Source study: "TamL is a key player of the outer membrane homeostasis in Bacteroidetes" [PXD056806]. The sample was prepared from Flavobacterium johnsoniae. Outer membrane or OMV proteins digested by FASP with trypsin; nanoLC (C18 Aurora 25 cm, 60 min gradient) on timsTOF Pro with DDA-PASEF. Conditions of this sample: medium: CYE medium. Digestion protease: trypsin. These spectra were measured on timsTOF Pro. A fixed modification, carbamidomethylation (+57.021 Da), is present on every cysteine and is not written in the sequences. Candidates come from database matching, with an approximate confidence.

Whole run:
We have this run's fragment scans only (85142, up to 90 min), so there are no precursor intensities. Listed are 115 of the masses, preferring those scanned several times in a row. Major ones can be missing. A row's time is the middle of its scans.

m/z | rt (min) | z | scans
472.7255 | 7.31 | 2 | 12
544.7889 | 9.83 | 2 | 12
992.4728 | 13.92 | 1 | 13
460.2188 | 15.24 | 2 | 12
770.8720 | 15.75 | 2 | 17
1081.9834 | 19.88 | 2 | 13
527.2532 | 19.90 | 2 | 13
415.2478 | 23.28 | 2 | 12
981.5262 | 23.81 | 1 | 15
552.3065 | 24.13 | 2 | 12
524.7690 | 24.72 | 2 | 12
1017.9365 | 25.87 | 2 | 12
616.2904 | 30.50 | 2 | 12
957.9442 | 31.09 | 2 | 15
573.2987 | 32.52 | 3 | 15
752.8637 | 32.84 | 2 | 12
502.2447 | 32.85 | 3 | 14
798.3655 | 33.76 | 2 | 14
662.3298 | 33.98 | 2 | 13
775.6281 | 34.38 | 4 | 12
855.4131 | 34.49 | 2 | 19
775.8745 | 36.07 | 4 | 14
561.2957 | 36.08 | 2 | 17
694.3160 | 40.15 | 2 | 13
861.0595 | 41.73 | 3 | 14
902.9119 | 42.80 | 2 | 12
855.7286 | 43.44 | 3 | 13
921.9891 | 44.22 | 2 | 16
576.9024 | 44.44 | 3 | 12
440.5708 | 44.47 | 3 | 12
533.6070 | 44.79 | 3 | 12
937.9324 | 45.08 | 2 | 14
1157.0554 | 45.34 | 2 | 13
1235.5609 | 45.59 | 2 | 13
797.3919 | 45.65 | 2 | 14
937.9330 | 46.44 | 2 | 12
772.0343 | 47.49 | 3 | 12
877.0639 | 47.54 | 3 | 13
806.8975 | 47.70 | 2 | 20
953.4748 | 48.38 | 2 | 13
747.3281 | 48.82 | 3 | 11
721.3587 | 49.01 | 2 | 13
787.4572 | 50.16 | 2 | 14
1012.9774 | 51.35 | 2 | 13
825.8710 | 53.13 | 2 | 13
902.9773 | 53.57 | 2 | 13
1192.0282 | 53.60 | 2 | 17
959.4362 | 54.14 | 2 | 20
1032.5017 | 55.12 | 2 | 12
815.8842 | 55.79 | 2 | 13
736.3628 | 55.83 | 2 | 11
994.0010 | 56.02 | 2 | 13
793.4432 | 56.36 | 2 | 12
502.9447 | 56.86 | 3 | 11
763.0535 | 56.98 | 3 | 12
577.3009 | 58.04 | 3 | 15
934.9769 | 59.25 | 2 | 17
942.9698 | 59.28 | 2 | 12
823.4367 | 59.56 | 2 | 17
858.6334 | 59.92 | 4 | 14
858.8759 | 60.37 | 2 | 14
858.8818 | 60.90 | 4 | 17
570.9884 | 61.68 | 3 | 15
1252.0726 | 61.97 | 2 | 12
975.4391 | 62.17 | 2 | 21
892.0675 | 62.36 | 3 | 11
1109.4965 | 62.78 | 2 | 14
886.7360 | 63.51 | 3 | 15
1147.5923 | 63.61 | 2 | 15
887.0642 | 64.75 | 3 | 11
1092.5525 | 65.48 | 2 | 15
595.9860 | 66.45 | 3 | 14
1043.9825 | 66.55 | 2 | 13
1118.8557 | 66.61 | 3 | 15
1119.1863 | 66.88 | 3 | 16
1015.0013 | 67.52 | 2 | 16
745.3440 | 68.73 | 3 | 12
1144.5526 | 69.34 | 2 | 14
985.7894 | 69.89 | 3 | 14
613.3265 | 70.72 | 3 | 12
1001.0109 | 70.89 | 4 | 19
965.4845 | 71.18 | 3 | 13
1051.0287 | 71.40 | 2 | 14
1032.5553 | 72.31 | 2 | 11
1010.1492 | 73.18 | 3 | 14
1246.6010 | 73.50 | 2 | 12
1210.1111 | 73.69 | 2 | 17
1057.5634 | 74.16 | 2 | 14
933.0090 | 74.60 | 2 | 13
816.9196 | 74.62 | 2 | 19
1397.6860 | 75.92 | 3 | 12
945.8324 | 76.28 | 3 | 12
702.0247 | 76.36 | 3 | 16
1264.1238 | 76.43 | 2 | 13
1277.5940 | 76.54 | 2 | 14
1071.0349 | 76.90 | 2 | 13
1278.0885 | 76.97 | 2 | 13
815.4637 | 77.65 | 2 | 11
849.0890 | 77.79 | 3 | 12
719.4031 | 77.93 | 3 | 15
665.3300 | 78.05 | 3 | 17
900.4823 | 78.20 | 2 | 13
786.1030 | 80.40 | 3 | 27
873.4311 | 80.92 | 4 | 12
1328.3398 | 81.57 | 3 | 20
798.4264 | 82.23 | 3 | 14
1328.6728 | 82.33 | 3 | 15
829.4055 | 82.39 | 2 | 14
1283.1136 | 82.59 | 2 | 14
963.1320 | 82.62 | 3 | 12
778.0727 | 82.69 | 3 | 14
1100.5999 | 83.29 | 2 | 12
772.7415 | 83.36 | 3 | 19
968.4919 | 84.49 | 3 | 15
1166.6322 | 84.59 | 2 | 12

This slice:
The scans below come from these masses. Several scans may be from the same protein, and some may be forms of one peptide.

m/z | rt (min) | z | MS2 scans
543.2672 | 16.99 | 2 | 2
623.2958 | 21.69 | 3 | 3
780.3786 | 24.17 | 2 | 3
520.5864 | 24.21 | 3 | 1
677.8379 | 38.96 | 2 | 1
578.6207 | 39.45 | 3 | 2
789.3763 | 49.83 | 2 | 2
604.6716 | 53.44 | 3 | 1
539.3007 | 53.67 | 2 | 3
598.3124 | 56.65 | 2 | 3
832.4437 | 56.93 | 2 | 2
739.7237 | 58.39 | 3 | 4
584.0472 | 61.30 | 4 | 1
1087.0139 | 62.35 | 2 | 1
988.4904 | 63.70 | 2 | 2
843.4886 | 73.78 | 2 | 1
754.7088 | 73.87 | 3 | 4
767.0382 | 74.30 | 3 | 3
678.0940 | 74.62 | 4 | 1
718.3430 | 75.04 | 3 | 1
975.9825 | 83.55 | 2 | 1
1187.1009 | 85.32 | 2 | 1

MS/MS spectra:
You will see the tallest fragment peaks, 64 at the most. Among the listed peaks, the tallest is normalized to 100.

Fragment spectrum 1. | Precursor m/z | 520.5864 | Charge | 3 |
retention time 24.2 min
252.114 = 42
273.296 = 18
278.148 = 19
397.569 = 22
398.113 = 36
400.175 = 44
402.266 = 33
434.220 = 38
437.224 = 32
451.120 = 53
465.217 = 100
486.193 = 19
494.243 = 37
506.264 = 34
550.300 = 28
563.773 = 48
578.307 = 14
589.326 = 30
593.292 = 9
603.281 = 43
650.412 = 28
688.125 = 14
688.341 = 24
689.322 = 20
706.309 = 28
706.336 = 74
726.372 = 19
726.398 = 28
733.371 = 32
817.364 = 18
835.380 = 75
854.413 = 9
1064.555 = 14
Interpreted peaks: b4 at 465.22, y8 at 835.38, y7 at 706.34, b10^2 at 563.77, b2 at 252.11, y4 at 434.22, a4 at 437.22, y7-17 at 689.32, y8-18 at 817.36, b5 at 578.31, b7 at 854.41
Call: NHNVIFENSAEASK (90%)

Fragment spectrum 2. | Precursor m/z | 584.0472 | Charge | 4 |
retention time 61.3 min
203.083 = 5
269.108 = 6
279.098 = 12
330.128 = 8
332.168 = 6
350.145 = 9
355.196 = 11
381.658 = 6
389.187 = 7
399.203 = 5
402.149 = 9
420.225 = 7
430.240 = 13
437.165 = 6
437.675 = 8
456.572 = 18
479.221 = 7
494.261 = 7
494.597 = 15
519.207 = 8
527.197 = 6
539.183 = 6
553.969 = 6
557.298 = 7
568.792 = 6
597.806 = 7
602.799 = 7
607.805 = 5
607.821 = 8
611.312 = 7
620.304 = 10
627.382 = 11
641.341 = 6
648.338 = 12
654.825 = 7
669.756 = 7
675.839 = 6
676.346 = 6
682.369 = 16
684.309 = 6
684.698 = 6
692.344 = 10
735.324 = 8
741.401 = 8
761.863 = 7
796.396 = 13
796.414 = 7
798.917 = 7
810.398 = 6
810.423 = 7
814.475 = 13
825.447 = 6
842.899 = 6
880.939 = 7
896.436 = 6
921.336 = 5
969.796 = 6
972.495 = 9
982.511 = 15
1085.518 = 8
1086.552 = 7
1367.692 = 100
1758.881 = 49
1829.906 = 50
Interpreted peaks: y11 at 1367.69, y15 at 1829.91, y14 at 1758.88, y11^3 at 456.57, y16^3 at 648.34, y8 at 1085.52, y12^3 at 494.26, b6-18 at 557.30, y11-17^2 M+1 at 676.35, y11-17^2 at 675.84
Call: TTTSLAYDIPGKFEETRFEK (85%) / anything else (15%)

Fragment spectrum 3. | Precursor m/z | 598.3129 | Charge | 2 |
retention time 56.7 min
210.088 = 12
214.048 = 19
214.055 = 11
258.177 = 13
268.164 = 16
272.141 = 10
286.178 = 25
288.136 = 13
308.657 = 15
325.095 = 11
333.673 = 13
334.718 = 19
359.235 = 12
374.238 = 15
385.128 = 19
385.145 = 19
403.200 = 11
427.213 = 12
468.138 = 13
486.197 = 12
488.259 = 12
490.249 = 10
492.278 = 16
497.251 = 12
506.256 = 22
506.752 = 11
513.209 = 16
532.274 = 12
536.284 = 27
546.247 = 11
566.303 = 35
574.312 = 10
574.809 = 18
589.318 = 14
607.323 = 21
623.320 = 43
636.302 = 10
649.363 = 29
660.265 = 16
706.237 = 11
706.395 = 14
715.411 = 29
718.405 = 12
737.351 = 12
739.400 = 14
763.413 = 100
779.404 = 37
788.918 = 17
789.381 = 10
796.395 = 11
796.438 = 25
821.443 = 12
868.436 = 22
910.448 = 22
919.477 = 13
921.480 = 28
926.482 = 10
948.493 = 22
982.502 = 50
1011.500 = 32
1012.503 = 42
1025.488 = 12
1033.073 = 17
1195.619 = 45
Interpreted peaks: prec at 1195.62, y5 at 623.32, y7 at 779.40, y9 at 1011.50, y7-64 at 715.41, y4 at 536.28, b3 at 286.18, y9^2 at 506.26, y8 at 910.45, b3-18 at 268.16, prec-18^2 at 589.32, a3 at 258.18, internal MGV at 288.14, y9-18^2 at 497.25, internal ITMG at 403.20
Call: AITMGVSTIM[Oxidation]R (50%) / AITM[Oxidation]GVSTIMR (50%)
Too few site-determining ions to place the modification firmly.

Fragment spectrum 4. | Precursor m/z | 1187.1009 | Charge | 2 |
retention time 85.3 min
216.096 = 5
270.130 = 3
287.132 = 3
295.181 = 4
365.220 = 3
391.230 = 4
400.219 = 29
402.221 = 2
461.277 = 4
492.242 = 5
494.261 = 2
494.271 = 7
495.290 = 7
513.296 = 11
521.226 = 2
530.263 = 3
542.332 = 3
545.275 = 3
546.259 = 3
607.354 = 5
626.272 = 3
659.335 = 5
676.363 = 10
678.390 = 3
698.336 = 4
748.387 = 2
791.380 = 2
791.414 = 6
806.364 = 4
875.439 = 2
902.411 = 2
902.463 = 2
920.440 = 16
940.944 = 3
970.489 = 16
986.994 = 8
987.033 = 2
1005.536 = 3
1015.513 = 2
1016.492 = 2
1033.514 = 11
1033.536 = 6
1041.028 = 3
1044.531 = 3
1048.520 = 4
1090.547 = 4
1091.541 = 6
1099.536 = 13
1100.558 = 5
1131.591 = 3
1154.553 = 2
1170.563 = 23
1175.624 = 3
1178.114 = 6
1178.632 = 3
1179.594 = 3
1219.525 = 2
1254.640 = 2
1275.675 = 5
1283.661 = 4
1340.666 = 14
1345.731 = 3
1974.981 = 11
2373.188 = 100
Interpreted peaks: prec at 2373.19, b4 at 400.22, y10 at 1170.56, y8 at 970.49, b8 at 920.44, y12 at 1340.67, y9 at 1099.54, b9 at 1033.51, b5 at 513.30, b6 at 676.36, b5-18 at 495.29, prec-18^2 at 1178.11, b2 at 216.10, b6-17 at 659.34, y5 at 607.35, b10 at 1090.55, internal AILY at 461.28, y11 at 1283.66, b3 at 287.13, y3 at 365.22, y6 at 678.39, internal LYDE at 521.23, y4 at 494.26, b8-18 at 902.41, b7 at 791.38, b9-18 at 1015.51, b9-17 at 1016.49
Call: NTAILYDELGLAEYEAIEAFK (99%)

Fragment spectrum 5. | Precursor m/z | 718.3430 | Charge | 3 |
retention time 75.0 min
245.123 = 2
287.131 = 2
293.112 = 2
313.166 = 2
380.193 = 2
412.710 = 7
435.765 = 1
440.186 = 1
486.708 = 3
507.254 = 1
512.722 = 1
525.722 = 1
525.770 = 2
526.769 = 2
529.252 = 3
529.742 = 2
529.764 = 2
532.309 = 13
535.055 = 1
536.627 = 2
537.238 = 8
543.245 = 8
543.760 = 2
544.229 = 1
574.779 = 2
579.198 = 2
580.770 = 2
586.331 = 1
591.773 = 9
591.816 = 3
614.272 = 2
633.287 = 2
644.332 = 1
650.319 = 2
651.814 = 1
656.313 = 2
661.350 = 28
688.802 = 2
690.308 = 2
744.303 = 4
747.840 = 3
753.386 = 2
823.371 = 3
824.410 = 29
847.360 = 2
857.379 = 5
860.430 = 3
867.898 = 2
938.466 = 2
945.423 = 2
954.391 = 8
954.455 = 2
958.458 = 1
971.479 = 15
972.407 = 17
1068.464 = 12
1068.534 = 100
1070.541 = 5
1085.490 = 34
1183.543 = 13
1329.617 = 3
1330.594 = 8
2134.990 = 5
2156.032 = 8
Interpreted peaks: y9 at 1068.53, b9 at 1085.49, y7 at 824.41, y6 at 661.35, b8 at 972.41, y8 at 971.48, y5 at 532.31, b9-17 at 1068.46, b10^2 at 591.77, b8-18 at 954.39, b9^2 at 543.25, y7^2 at 412.71, b7 at 857.38, b6 at 744.30, b8^2 at 486.71, b11 at 1329.62, b11-18^2 at 656.31, y8-17 at 954.46, internal YE at 293.11, y9-18^2 at 525.77, b16-18^2 at 945.42, y6-17 at 644.33
Call: DENTHFLDLPFYETGQVK (90%)

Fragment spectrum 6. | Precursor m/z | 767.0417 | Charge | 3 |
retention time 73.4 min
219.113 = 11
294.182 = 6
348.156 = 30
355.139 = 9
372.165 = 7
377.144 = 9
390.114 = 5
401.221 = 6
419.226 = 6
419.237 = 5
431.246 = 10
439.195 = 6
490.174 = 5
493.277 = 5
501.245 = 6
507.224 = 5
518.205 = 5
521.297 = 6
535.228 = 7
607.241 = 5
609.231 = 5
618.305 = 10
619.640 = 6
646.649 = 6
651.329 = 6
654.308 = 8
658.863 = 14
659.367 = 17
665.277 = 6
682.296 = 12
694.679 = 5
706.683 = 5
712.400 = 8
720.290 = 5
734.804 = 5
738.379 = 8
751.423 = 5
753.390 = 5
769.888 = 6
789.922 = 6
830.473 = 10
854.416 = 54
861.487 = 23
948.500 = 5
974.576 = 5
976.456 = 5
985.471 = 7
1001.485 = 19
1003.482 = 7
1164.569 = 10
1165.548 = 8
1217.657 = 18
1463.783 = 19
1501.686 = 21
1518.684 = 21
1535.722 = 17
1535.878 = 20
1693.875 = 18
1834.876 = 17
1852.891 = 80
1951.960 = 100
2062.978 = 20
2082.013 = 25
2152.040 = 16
Interpreted peaks: y17 at 1951.96, y16 at 1852.89, b3 at 348.16, y7 at 861.49, y18-18 at 2062.98, y13 at 1463.78, y11 at 1217.66, y12^2 M+1 at 659.37, y16-18 at 1834.88, y19 at 2152.04, y12^2 at 658.86, b2 at 219.11, y7^2 at 431.25, internal NDF at 377.14, b18^2 at 1003.48, y2 at 294.18, y17^3 at 651.33, y8 at 974.58
Call: FAEVCNDFVGADLPKDINFK (99%)

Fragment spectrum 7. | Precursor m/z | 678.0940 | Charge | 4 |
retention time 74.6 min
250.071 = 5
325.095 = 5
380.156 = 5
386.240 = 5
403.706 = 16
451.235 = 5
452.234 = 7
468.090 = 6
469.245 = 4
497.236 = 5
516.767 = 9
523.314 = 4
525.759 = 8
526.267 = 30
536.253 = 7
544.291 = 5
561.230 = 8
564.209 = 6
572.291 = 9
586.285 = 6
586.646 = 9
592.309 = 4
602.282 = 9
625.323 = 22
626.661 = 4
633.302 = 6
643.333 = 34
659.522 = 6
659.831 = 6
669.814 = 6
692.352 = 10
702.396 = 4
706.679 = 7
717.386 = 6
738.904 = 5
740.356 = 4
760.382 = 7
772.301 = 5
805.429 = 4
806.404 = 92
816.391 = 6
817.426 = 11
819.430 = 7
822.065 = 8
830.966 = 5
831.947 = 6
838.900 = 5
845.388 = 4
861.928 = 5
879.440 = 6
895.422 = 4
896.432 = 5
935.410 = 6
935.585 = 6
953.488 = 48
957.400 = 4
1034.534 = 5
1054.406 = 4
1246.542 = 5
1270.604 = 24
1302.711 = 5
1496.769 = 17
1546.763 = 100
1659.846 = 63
Interpreted peaks: b13 at 1546.76, y7 at 806.40, b14 at 1659.85, y8 at 953.49, y6 at 643.33, y6-18 at 625.32, y7^2 at 403.71, y9-18^2 at 516.77, b21^3 at 822.07, y9^2 at 525.76, b19^3 at 760.38, b7 at 819.43, b10^2 at 586.29, b11^2 at 659.83, b9 at 1034.53
Call: YIGLKDENTHFLDLPFYET[Dehydrated]GQVK (60%) / YIGLKDENTHFLDLPFYE[Dehydrated]TGQVK (25%) / anything else (15%)
Too few site-determining ions to place the modification firmly.

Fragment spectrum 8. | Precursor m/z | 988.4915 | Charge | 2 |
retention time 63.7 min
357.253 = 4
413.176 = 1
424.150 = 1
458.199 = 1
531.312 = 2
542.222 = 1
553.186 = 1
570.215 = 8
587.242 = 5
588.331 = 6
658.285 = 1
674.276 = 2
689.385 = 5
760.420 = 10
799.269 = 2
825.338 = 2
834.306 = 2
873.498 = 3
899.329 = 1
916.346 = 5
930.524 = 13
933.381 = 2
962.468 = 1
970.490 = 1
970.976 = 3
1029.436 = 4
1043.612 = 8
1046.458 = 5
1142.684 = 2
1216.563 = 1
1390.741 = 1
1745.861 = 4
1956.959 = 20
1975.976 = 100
Interpreted peaks: prec at 1975.98, y10 at 930.52, y8 at 760.42, y11 at 1043.61, b5-17 at 570.22, y6 at 588.33, b8-17 at 916.35, y7 at 689.39, b9 at 1046.46, b5 at 587.24, y3 at 357.25, b9-17 at 1029.44, y9 at 873.50, b7 at 834.31, b6 at 674.28, y12 at 1142.68, y5 at 531.31, b8 at 933.38, b4 at 458.20, b11 at 1216.56
Call: QTNNESCVLGLATGSSPIK (99%)

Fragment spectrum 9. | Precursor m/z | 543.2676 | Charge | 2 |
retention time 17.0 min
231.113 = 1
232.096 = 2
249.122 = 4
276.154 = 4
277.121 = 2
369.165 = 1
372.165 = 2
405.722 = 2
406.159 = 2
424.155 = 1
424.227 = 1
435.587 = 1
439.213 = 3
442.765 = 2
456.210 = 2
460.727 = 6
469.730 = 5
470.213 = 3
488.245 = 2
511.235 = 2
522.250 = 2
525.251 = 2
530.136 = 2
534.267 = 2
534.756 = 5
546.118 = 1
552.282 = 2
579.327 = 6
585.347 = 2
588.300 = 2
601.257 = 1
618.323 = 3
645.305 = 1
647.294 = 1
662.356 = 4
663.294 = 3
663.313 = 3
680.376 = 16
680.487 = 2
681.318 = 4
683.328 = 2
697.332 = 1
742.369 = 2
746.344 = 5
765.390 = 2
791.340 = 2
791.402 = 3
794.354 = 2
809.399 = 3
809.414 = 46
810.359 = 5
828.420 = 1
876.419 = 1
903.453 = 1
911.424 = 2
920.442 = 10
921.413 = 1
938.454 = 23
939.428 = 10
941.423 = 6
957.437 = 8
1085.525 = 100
Interpreted peaks: prec at 1085.53, y6 at 809.41, y7 at 938.45, y5 at 680.38, y7-18 at 920.44, b7 at 939.43, y7-18^2 at 460.73, y4 at 579.33, prec-17^2 at 534.76, y7^2 at 469.73, y5-18 at 662.36, a2 at 249.12, y2 at 276.15, b7^2 at 470.21, y6-18 at 791.40, b5 at 663.31, prec-18^2 at 534.27, b2 at 277.12, a7 at 911.42, b3 at 406.16, b7-18 at 921.41, b5-18 at 645.31
Call: FEETRFEK (99%)

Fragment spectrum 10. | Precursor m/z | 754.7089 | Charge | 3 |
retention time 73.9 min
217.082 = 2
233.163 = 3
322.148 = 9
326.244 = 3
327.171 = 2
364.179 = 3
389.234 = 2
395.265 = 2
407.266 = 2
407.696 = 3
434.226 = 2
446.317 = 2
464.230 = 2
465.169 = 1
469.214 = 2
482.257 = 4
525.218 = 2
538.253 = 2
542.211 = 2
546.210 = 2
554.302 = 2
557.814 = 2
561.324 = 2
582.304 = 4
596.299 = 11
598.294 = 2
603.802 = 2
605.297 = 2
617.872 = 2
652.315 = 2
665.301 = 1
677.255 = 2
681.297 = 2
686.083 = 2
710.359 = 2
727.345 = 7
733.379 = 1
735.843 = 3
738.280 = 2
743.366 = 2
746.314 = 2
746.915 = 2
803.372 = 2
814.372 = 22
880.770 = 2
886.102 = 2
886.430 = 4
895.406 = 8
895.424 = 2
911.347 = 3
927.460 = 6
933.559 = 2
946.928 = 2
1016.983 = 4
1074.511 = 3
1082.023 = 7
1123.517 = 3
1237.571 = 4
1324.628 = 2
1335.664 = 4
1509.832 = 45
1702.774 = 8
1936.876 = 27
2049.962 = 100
Interpreted peaks: y19 at 2049.96, y18 at 1936.88, y8 at 814.37, y6 at 596.30, y17^2 at 895.41, y16 at 1702.77, y20^2 at 1082.02, y7 at 727.35, y9 at 927.46, b12 at 1335.66, y19-17^2 at 1016.98, y4 at 482.26, b3 at 326.24, y8^2 at 407.70, y7^2 at 364.18, y9^2 at 464.23, y15^2 at 803.37, internal PHPDDD at 677.26, internal PDDDV at 542.21
Call: VILFSPHPDDDVISMGGTFSK (99%)

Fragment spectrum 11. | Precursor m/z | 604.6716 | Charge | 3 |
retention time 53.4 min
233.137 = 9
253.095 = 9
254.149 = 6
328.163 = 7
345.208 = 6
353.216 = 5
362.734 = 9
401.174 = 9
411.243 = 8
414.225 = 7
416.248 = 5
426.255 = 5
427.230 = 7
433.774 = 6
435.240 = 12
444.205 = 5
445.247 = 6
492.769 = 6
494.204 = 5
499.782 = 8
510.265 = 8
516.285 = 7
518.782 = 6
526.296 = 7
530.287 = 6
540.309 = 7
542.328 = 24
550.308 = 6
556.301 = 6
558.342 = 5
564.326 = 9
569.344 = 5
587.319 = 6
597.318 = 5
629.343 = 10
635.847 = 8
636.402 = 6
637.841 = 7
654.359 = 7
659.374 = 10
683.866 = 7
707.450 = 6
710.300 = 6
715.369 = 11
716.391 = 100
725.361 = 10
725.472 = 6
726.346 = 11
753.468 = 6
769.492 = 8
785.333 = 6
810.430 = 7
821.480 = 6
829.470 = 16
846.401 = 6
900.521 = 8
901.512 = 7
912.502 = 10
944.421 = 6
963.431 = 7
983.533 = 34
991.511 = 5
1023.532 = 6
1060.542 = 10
Interpreted peaks: y8 at 716.39, b9 at 983.53, b5 at 542.33, y9 at 829.47, y11 at 1060.54, y7 at 659.37, b8 at 912.50, y13^2 at 635.85, y10 at 900.52, b10-17^2 at 540.31, y3 at 345.21, y12^2 at 587.32, y4 at 416.25, b12-17^2 at 597.32
Call: VKTNVPICALGGSVATPK (99%)

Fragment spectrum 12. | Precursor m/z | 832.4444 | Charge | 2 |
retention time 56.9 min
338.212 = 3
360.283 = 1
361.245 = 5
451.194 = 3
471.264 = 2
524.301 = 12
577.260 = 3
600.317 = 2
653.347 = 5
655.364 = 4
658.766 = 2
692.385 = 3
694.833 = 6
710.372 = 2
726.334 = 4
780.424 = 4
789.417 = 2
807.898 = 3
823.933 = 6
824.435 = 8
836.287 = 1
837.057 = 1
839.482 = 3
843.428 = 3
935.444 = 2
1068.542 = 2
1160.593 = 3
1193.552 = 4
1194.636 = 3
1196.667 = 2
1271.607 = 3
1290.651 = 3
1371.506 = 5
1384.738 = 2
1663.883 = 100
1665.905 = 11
Interpreted peaks: prec at 1663.88, y4 at 524.30, prec-17^2 M+1 at 824.44, prec-17^2 at 823.93, y3 at 361.25, y9 at 1194.64, y5-18 at 692.39, y11-17^2 at 710.37
Call: NLELQNNKWYTIK (90%)

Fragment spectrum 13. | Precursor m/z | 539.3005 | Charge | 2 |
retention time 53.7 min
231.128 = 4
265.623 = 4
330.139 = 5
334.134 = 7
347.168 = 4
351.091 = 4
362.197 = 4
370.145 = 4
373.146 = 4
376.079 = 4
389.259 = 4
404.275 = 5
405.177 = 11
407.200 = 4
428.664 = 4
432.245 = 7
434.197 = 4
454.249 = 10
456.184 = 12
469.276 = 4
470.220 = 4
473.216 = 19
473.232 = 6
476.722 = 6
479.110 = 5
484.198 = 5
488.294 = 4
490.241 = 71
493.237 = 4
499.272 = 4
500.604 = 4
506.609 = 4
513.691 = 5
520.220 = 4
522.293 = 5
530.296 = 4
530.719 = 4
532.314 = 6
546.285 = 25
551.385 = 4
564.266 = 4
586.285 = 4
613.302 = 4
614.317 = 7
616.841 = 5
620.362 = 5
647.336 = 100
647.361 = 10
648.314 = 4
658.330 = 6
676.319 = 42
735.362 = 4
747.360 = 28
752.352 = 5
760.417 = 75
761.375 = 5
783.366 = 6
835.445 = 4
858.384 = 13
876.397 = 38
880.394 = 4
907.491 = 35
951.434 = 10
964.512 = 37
Interpreted peaks: y6 at 647.34, y7 at 760.42, y9 at 964.51, y8 at 907.49, y5 at 546.29, y8^2 at 454.25, y4 at 432.25, b5 at 532.31, prec-18^2 at 530.30
Call: LGFLTNGEVK (99%)

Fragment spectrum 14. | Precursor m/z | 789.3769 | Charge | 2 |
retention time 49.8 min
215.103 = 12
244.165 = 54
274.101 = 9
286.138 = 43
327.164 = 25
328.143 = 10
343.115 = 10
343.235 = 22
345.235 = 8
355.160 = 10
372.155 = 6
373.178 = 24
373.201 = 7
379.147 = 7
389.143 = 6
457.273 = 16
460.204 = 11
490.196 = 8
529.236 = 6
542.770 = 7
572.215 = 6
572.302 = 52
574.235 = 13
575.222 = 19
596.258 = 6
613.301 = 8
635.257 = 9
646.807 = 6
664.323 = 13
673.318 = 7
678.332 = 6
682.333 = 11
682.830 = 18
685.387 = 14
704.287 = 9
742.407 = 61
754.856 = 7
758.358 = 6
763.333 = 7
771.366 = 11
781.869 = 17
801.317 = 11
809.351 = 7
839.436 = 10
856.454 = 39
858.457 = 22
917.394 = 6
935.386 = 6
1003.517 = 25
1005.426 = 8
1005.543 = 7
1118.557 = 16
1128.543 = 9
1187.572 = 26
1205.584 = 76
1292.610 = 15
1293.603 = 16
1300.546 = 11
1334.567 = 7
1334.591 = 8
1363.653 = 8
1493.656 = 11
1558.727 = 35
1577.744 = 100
Interpreted peaks: prec at 1577.74, y11 at 1205.58, y7 at 742.41, y2 at 244.17, y5 at 572.30, b3 at 286.14, y8 at 856.45, y11-18 at 1187.57, y9 at 1003.52, b4 at 373.18, y3 at 343.24, b6 at 575.22, y13^2 M+1 at 682.83, y10 at 1118.56, y4 at 457.27, y12 M+1 at 1293.60, y12 at 1292.61, y6 at 685.39, b2 at 215.10, y13^2 at 682.33, b5 at 460.20, b4-18 at 355.16, y8-17 at 839.44, b7-18 at 704.29, internal DAS at 274.10, y13 at 1363.65, b13 at 1334.59, y13-18^2 at 673.32, y12^2 at 646.81
Call: VDASSDFNGIDNVPK (99%)

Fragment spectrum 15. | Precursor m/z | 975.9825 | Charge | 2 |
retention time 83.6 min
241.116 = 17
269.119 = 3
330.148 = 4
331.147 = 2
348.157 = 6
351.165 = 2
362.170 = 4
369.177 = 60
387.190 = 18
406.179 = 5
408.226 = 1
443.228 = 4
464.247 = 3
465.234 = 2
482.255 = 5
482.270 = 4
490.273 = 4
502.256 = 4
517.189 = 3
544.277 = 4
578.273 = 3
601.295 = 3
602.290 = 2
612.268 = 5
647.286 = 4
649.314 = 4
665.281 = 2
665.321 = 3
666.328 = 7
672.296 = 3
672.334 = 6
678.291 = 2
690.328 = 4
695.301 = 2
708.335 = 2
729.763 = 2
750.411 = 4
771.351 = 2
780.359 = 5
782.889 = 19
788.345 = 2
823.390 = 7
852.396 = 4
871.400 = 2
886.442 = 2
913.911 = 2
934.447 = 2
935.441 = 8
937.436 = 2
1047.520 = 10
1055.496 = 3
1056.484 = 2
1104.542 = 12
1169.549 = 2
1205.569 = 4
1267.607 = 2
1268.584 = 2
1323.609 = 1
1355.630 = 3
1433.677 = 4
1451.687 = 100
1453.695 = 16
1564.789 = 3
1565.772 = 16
Interpreted peaks: nothing assigned
Call: unassigned

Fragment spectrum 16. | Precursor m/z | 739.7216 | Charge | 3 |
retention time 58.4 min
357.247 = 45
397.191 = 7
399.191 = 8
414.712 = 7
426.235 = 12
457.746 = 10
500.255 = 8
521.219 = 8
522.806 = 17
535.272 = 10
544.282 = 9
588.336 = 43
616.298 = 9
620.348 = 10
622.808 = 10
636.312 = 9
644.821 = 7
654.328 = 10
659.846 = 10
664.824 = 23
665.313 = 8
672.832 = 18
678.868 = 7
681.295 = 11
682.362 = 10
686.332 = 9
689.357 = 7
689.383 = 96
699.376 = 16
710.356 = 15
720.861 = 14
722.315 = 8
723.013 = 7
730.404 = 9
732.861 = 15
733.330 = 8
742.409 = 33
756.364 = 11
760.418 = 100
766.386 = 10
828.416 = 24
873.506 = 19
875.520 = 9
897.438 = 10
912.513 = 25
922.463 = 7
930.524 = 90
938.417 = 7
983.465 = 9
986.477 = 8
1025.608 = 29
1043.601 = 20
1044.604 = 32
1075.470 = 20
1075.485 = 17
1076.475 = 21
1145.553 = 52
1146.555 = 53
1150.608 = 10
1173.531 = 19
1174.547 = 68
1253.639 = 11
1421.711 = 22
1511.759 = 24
Compared with scan 8, the neutral mass is about 241.17 Da heavier. Shared peaks include scan 8's y3, y6, y7, y8, y9, y10 and y11. Moved by the same mass: that scan's b4 to 699.38 (b6 here), b5 to 828.42 (b7 here), b7 to 1075.49 (b9 here), b8 to 1174.55 (b10 here).
Interpreted peaks: y8 at 760.42, y7 at 689.38, y10 at 930.52, b10 at 1174.55, a10 at 1146.56, y3 at 357.25, y6 at 588.34, y8-18 at 742.41, y11-18 at 1025.61, y10-18 at 912.51, b7 at 828.42, b14-17 at 1511.76, y11 at 1043.60, y9 at 873.51, b12^2 at 672.83, b9 at 1075.49, b6 at 699.38, b13-17^2 at 720.86, b6-17 at 682.36, b8-18 at 897.44, b7^2 at 414.71
Call: LKQTNNESCVLGLATGSSPIK (99%)

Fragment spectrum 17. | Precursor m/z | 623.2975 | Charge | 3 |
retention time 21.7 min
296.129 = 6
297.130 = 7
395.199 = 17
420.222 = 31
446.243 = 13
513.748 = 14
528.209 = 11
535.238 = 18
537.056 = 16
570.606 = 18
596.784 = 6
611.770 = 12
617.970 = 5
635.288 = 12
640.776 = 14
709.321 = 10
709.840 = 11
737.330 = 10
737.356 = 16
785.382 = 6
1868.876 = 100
Interpreted peaks: y4 at 420.22, y5 at 535.24, b4 at 395.20, y10^2 at 513.75, y12^2 at 635.29, y14^2 at 737.33, b3 at 296.13, y7 at 785.38
Call: TGHVGFNEPGSHIN[Deamidated]SGTR (90%)

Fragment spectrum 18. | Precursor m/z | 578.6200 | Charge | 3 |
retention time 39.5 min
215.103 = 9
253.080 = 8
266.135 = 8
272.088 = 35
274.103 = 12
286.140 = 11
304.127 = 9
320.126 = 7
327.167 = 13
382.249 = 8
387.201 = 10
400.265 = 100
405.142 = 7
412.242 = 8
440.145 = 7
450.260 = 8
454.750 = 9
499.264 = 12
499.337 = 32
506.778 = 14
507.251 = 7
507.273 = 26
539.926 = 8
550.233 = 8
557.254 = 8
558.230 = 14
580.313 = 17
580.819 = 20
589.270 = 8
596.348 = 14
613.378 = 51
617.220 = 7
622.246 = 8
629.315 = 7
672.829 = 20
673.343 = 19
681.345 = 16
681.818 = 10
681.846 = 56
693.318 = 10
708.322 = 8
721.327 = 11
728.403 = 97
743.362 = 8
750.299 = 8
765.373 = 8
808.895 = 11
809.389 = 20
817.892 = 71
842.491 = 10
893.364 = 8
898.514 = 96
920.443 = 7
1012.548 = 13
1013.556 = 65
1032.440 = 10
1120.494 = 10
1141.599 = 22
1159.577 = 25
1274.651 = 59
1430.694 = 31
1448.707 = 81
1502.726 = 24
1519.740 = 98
Against scan 14, the neutral mass is about 156.10 Da heavier. Recurring here: that scan's b2 and b3. Shifted by that mass: that scan's y2 to 400.27 (y3 here), y3 to 499.34 (y4 here), y4 to 613.38 (y5 here), y5 to 728.40 (y6 here), y7 to 898.51 (y8 here).
Interpreted peaks: y3 at 400.27, y14 at 1519.74, y6 at 728.40, y8 at 898.51, y13 at 1448.71, y15^2 at 817.89, y11 at 1274.65, y5 at 613.38, y4 at 499.34, y13-18 at 1430.69, y14-17 at 1502.73, y10-18 at 1141.60, y12-17^2 at 672.83, y15-17^2 at 809.39, y10^2 M+1 at 580.82, y10^2 at 580.31, y12^2 at 681.35, y5-17 at 596.35, y9^2 at 506.78, y9 at 1012.55, internal DAS at 274.10, y15-18^2 at 808.90, b3 at 286.14, b2 at 215.10, b9 at 893.36, y7-18^2 at 412.24, y14^3 at 507.25, y11-17^2 at 629.32
Call: VDASSDFNGIDNVPKR (99%)

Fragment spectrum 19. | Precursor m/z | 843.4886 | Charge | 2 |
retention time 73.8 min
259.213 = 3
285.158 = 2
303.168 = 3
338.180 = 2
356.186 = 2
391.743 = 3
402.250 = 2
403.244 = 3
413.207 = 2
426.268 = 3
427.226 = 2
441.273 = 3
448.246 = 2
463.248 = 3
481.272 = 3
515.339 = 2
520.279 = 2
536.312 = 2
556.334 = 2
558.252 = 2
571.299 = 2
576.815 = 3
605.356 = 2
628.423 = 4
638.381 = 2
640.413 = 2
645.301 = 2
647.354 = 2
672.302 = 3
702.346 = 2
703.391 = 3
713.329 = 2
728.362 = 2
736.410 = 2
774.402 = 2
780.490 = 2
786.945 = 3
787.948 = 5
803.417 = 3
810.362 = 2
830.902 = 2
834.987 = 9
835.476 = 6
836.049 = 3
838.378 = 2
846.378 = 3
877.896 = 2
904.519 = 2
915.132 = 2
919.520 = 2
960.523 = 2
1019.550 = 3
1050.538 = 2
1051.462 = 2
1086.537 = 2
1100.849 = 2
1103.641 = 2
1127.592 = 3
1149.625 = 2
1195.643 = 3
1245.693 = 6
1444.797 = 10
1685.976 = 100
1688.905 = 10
Interpreted peaks: prec at 1685.98, y14 at 1444.80, prec-17^2 at 834.99, y12 at 1245.69, y6 at 628.42, y15^2 at 786.95, b5-17 at 481.27, y4 at 402.25, y5 at 515.34
Call: IKQAGGLDFQLLGIGR (90%)

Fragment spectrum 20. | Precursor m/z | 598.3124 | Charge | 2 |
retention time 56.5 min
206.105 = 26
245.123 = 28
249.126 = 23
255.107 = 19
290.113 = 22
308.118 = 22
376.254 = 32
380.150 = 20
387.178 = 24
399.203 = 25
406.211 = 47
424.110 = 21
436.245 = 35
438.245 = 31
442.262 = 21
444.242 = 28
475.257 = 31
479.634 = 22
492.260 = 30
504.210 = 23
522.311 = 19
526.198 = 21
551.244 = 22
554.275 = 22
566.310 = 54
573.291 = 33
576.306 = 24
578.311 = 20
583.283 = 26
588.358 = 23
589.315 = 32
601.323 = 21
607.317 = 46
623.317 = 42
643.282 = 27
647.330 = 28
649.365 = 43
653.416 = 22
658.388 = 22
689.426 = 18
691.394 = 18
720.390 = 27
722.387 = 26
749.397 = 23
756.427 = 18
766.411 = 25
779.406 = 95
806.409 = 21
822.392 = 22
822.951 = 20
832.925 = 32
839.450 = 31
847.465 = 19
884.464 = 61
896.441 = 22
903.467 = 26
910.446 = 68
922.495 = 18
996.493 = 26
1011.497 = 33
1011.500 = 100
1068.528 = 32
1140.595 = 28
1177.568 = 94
Interpreted peaks: y7 at 779.41, y8 at 910.45, prec-64^2 at 566.31, y5 at 623.32, y9 at 1011.50, y6 at 722.39, b4-18 at 399.20, y10-17^2 at 554.28, y6-64 at 658.39
Call: AITMGVSTIM[Oxidation]R (99%)

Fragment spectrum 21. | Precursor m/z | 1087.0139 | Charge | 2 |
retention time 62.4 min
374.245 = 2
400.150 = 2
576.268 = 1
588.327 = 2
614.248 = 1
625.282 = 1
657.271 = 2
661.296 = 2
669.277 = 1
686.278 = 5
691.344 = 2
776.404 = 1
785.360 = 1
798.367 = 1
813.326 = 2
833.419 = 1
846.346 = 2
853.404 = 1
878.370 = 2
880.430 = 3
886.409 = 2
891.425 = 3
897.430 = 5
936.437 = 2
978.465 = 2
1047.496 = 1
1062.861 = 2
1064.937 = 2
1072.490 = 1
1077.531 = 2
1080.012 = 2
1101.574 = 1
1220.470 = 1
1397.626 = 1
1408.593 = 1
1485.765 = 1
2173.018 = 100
Interpreted peaks: prec at 2173.02, b8 at 897.43, y7 at 891.43, b9-18 at 936.44, y6 at 776.40, b5 at 614.25, b13 at 1397.63
Call: TYYEGAVLGQEADPNNLYR (60%) / anything else (40%)

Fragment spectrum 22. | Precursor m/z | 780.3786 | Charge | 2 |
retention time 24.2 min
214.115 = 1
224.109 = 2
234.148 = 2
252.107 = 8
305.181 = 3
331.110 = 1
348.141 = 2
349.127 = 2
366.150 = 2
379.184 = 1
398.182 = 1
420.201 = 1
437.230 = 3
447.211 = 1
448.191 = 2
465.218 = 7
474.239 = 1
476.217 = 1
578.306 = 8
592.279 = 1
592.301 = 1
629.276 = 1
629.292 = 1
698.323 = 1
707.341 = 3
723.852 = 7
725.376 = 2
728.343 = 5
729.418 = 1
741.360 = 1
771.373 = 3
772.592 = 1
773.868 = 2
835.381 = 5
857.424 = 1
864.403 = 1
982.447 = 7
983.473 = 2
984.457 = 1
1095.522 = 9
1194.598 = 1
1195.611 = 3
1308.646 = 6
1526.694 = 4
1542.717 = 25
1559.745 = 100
The same neutral mass as scan 1, in a different charge state and at about the same time. Recurring here: scan 1's b2, b4, b5 and y8.
Interpreted peaks: prec at 1559.75, y10 at 1095.52, b5 at 578.31, b2 at 252.11, y9 at 982.45, b4 at 465.22, y12 at 1308.65, y8 at 835.38, prec-18^2 at 771.37, y3 at 305.18, b3-18 at 348.14, b4-17 at 448.19, b3 at 366.15, b3-17 at 349.13, y2 at 234.15, b6 at 725.38, b4-18 at 447.21, y11 at 1194.60, b8-17^2 at 476.22, y6 at 592.30, b13-18^2 at 698.32
Call: NHNVIFENSAEASK (99%)

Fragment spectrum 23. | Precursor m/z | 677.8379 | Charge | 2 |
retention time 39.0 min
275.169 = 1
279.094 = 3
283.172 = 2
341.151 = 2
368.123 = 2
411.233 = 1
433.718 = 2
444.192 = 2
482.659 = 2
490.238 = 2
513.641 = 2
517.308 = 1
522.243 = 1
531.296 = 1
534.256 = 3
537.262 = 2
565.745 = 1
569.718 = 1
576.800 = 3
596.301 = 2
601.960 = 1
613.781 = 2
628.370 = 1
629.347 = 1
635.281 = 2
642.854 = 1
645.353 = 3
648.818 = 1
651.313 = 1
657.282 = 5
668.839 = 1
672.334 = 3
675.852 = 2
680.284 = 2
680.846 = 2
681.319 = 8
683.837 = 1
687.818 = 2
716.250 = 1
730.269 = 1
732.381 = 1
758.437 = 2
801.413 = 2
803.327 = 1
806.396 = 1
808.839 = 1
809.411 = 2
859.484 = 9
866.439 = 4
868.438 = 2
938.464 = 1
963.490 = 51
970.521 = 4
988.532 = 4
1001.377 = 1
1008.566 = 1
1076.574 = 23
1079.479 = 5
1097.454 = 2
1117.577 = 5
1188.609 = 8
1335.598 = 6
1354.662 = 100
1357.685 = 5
Interpreted peaks: prec at 1354.66, y8 at 963.49, y9 at 1076.57, y5 at 681.32, y7 at 866.44, b2 at 279.09, y4 at 534.26, y6 at 809.41, y10^2 at 596.30, y7^2 at 433.72, prec-18^2 at 668.84
Call: YDIPGKFEETR (99%)

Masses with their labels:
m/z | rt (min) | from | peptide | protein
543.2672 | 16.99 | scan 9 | FEETRFEK | nagB
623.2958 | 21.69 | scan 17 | TGHVGFNEPGSHIN[Deamidated]SGTR | nagB
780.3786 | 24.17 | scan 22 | NHNVIFENSAEASK | nagB
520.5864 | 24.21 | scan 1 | NHNVIFENSAEASK | nagB
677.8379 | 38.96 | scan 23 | YDIPGKFEETR | nagB
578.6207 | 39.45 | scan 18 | VDASSDFNGIDNVPKR | nagB
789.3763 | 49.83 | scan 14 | VDASSDFNGIDNVPK | nagB
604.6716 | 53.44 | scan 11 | VKTNVPICALGGSVATPK | Carboxypeptidase Q (A5FE42)
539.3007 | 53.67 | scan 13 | LGFLTNGEVK | Hypothetical lipoprotein (A5FGL7)
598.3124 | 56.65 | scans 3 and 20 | AITMGVSTIM[Oxidation]R | nagB
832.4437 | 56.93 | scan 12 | NLELQNNKWYTIK | Hypothetical lipoprotein (A5FGL7)
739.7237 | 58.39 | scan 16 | LKQTNNESCVLGLATGSSPIK | nagB
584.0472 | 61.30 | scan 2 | TTTSLAYDIPGKFEETRFEK | nagB
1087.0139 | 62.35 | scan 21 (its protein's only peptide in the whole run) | TYYEGAVLGQEADPNNLYR (uncertain) | Helicase ATP-binding domain-containing protein (A5FGG0), if the peptide is right (rests on one peptide)
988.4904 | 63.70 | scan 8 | QTNNESCVLGLATGSSPIK | nagB
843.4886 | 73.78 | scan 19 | IKQAGGLDFQLLGIGR | nagB
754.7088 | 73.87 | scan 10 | VILFSPHPDDDVISMGGTFSK | nagB
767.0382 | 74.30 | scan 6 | FAEVCNDFVGADLPKDINFK | nagB
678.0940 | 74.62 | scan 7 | YIGLKDENTHFLDLPFYET[Dehydrated]GQVK (site uncertain) | nagB
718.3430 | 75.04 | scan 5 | DENTHFLDLPFYETGQVK | nagB
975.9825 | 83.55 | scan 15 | not assigned | -
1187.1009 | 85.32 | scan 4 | NTAILYDELGLAEYEAIEAFK | nagB

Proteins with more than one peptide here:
- Scans 1, 2, 3, 4, 5, 6, 7, 8, 9, 10, 14, 16, 17, 18, 19, 20, 22 and 23: 16 peptides of Glucosamine-6-phosphate deaminase (nagB, A5FAF3). These scans cover residues 3-36, 48-68, 148-181, 191-217, 367-387, 415-434, 471-493 and 618-638 of its 642 residues.
- Scans 12 and 13: 2 peptides of Hypothetical lipoprotein (Fjoh_2621, A5FGL7). These scans cover residues 140-152 and 185-194 of its 203 residues.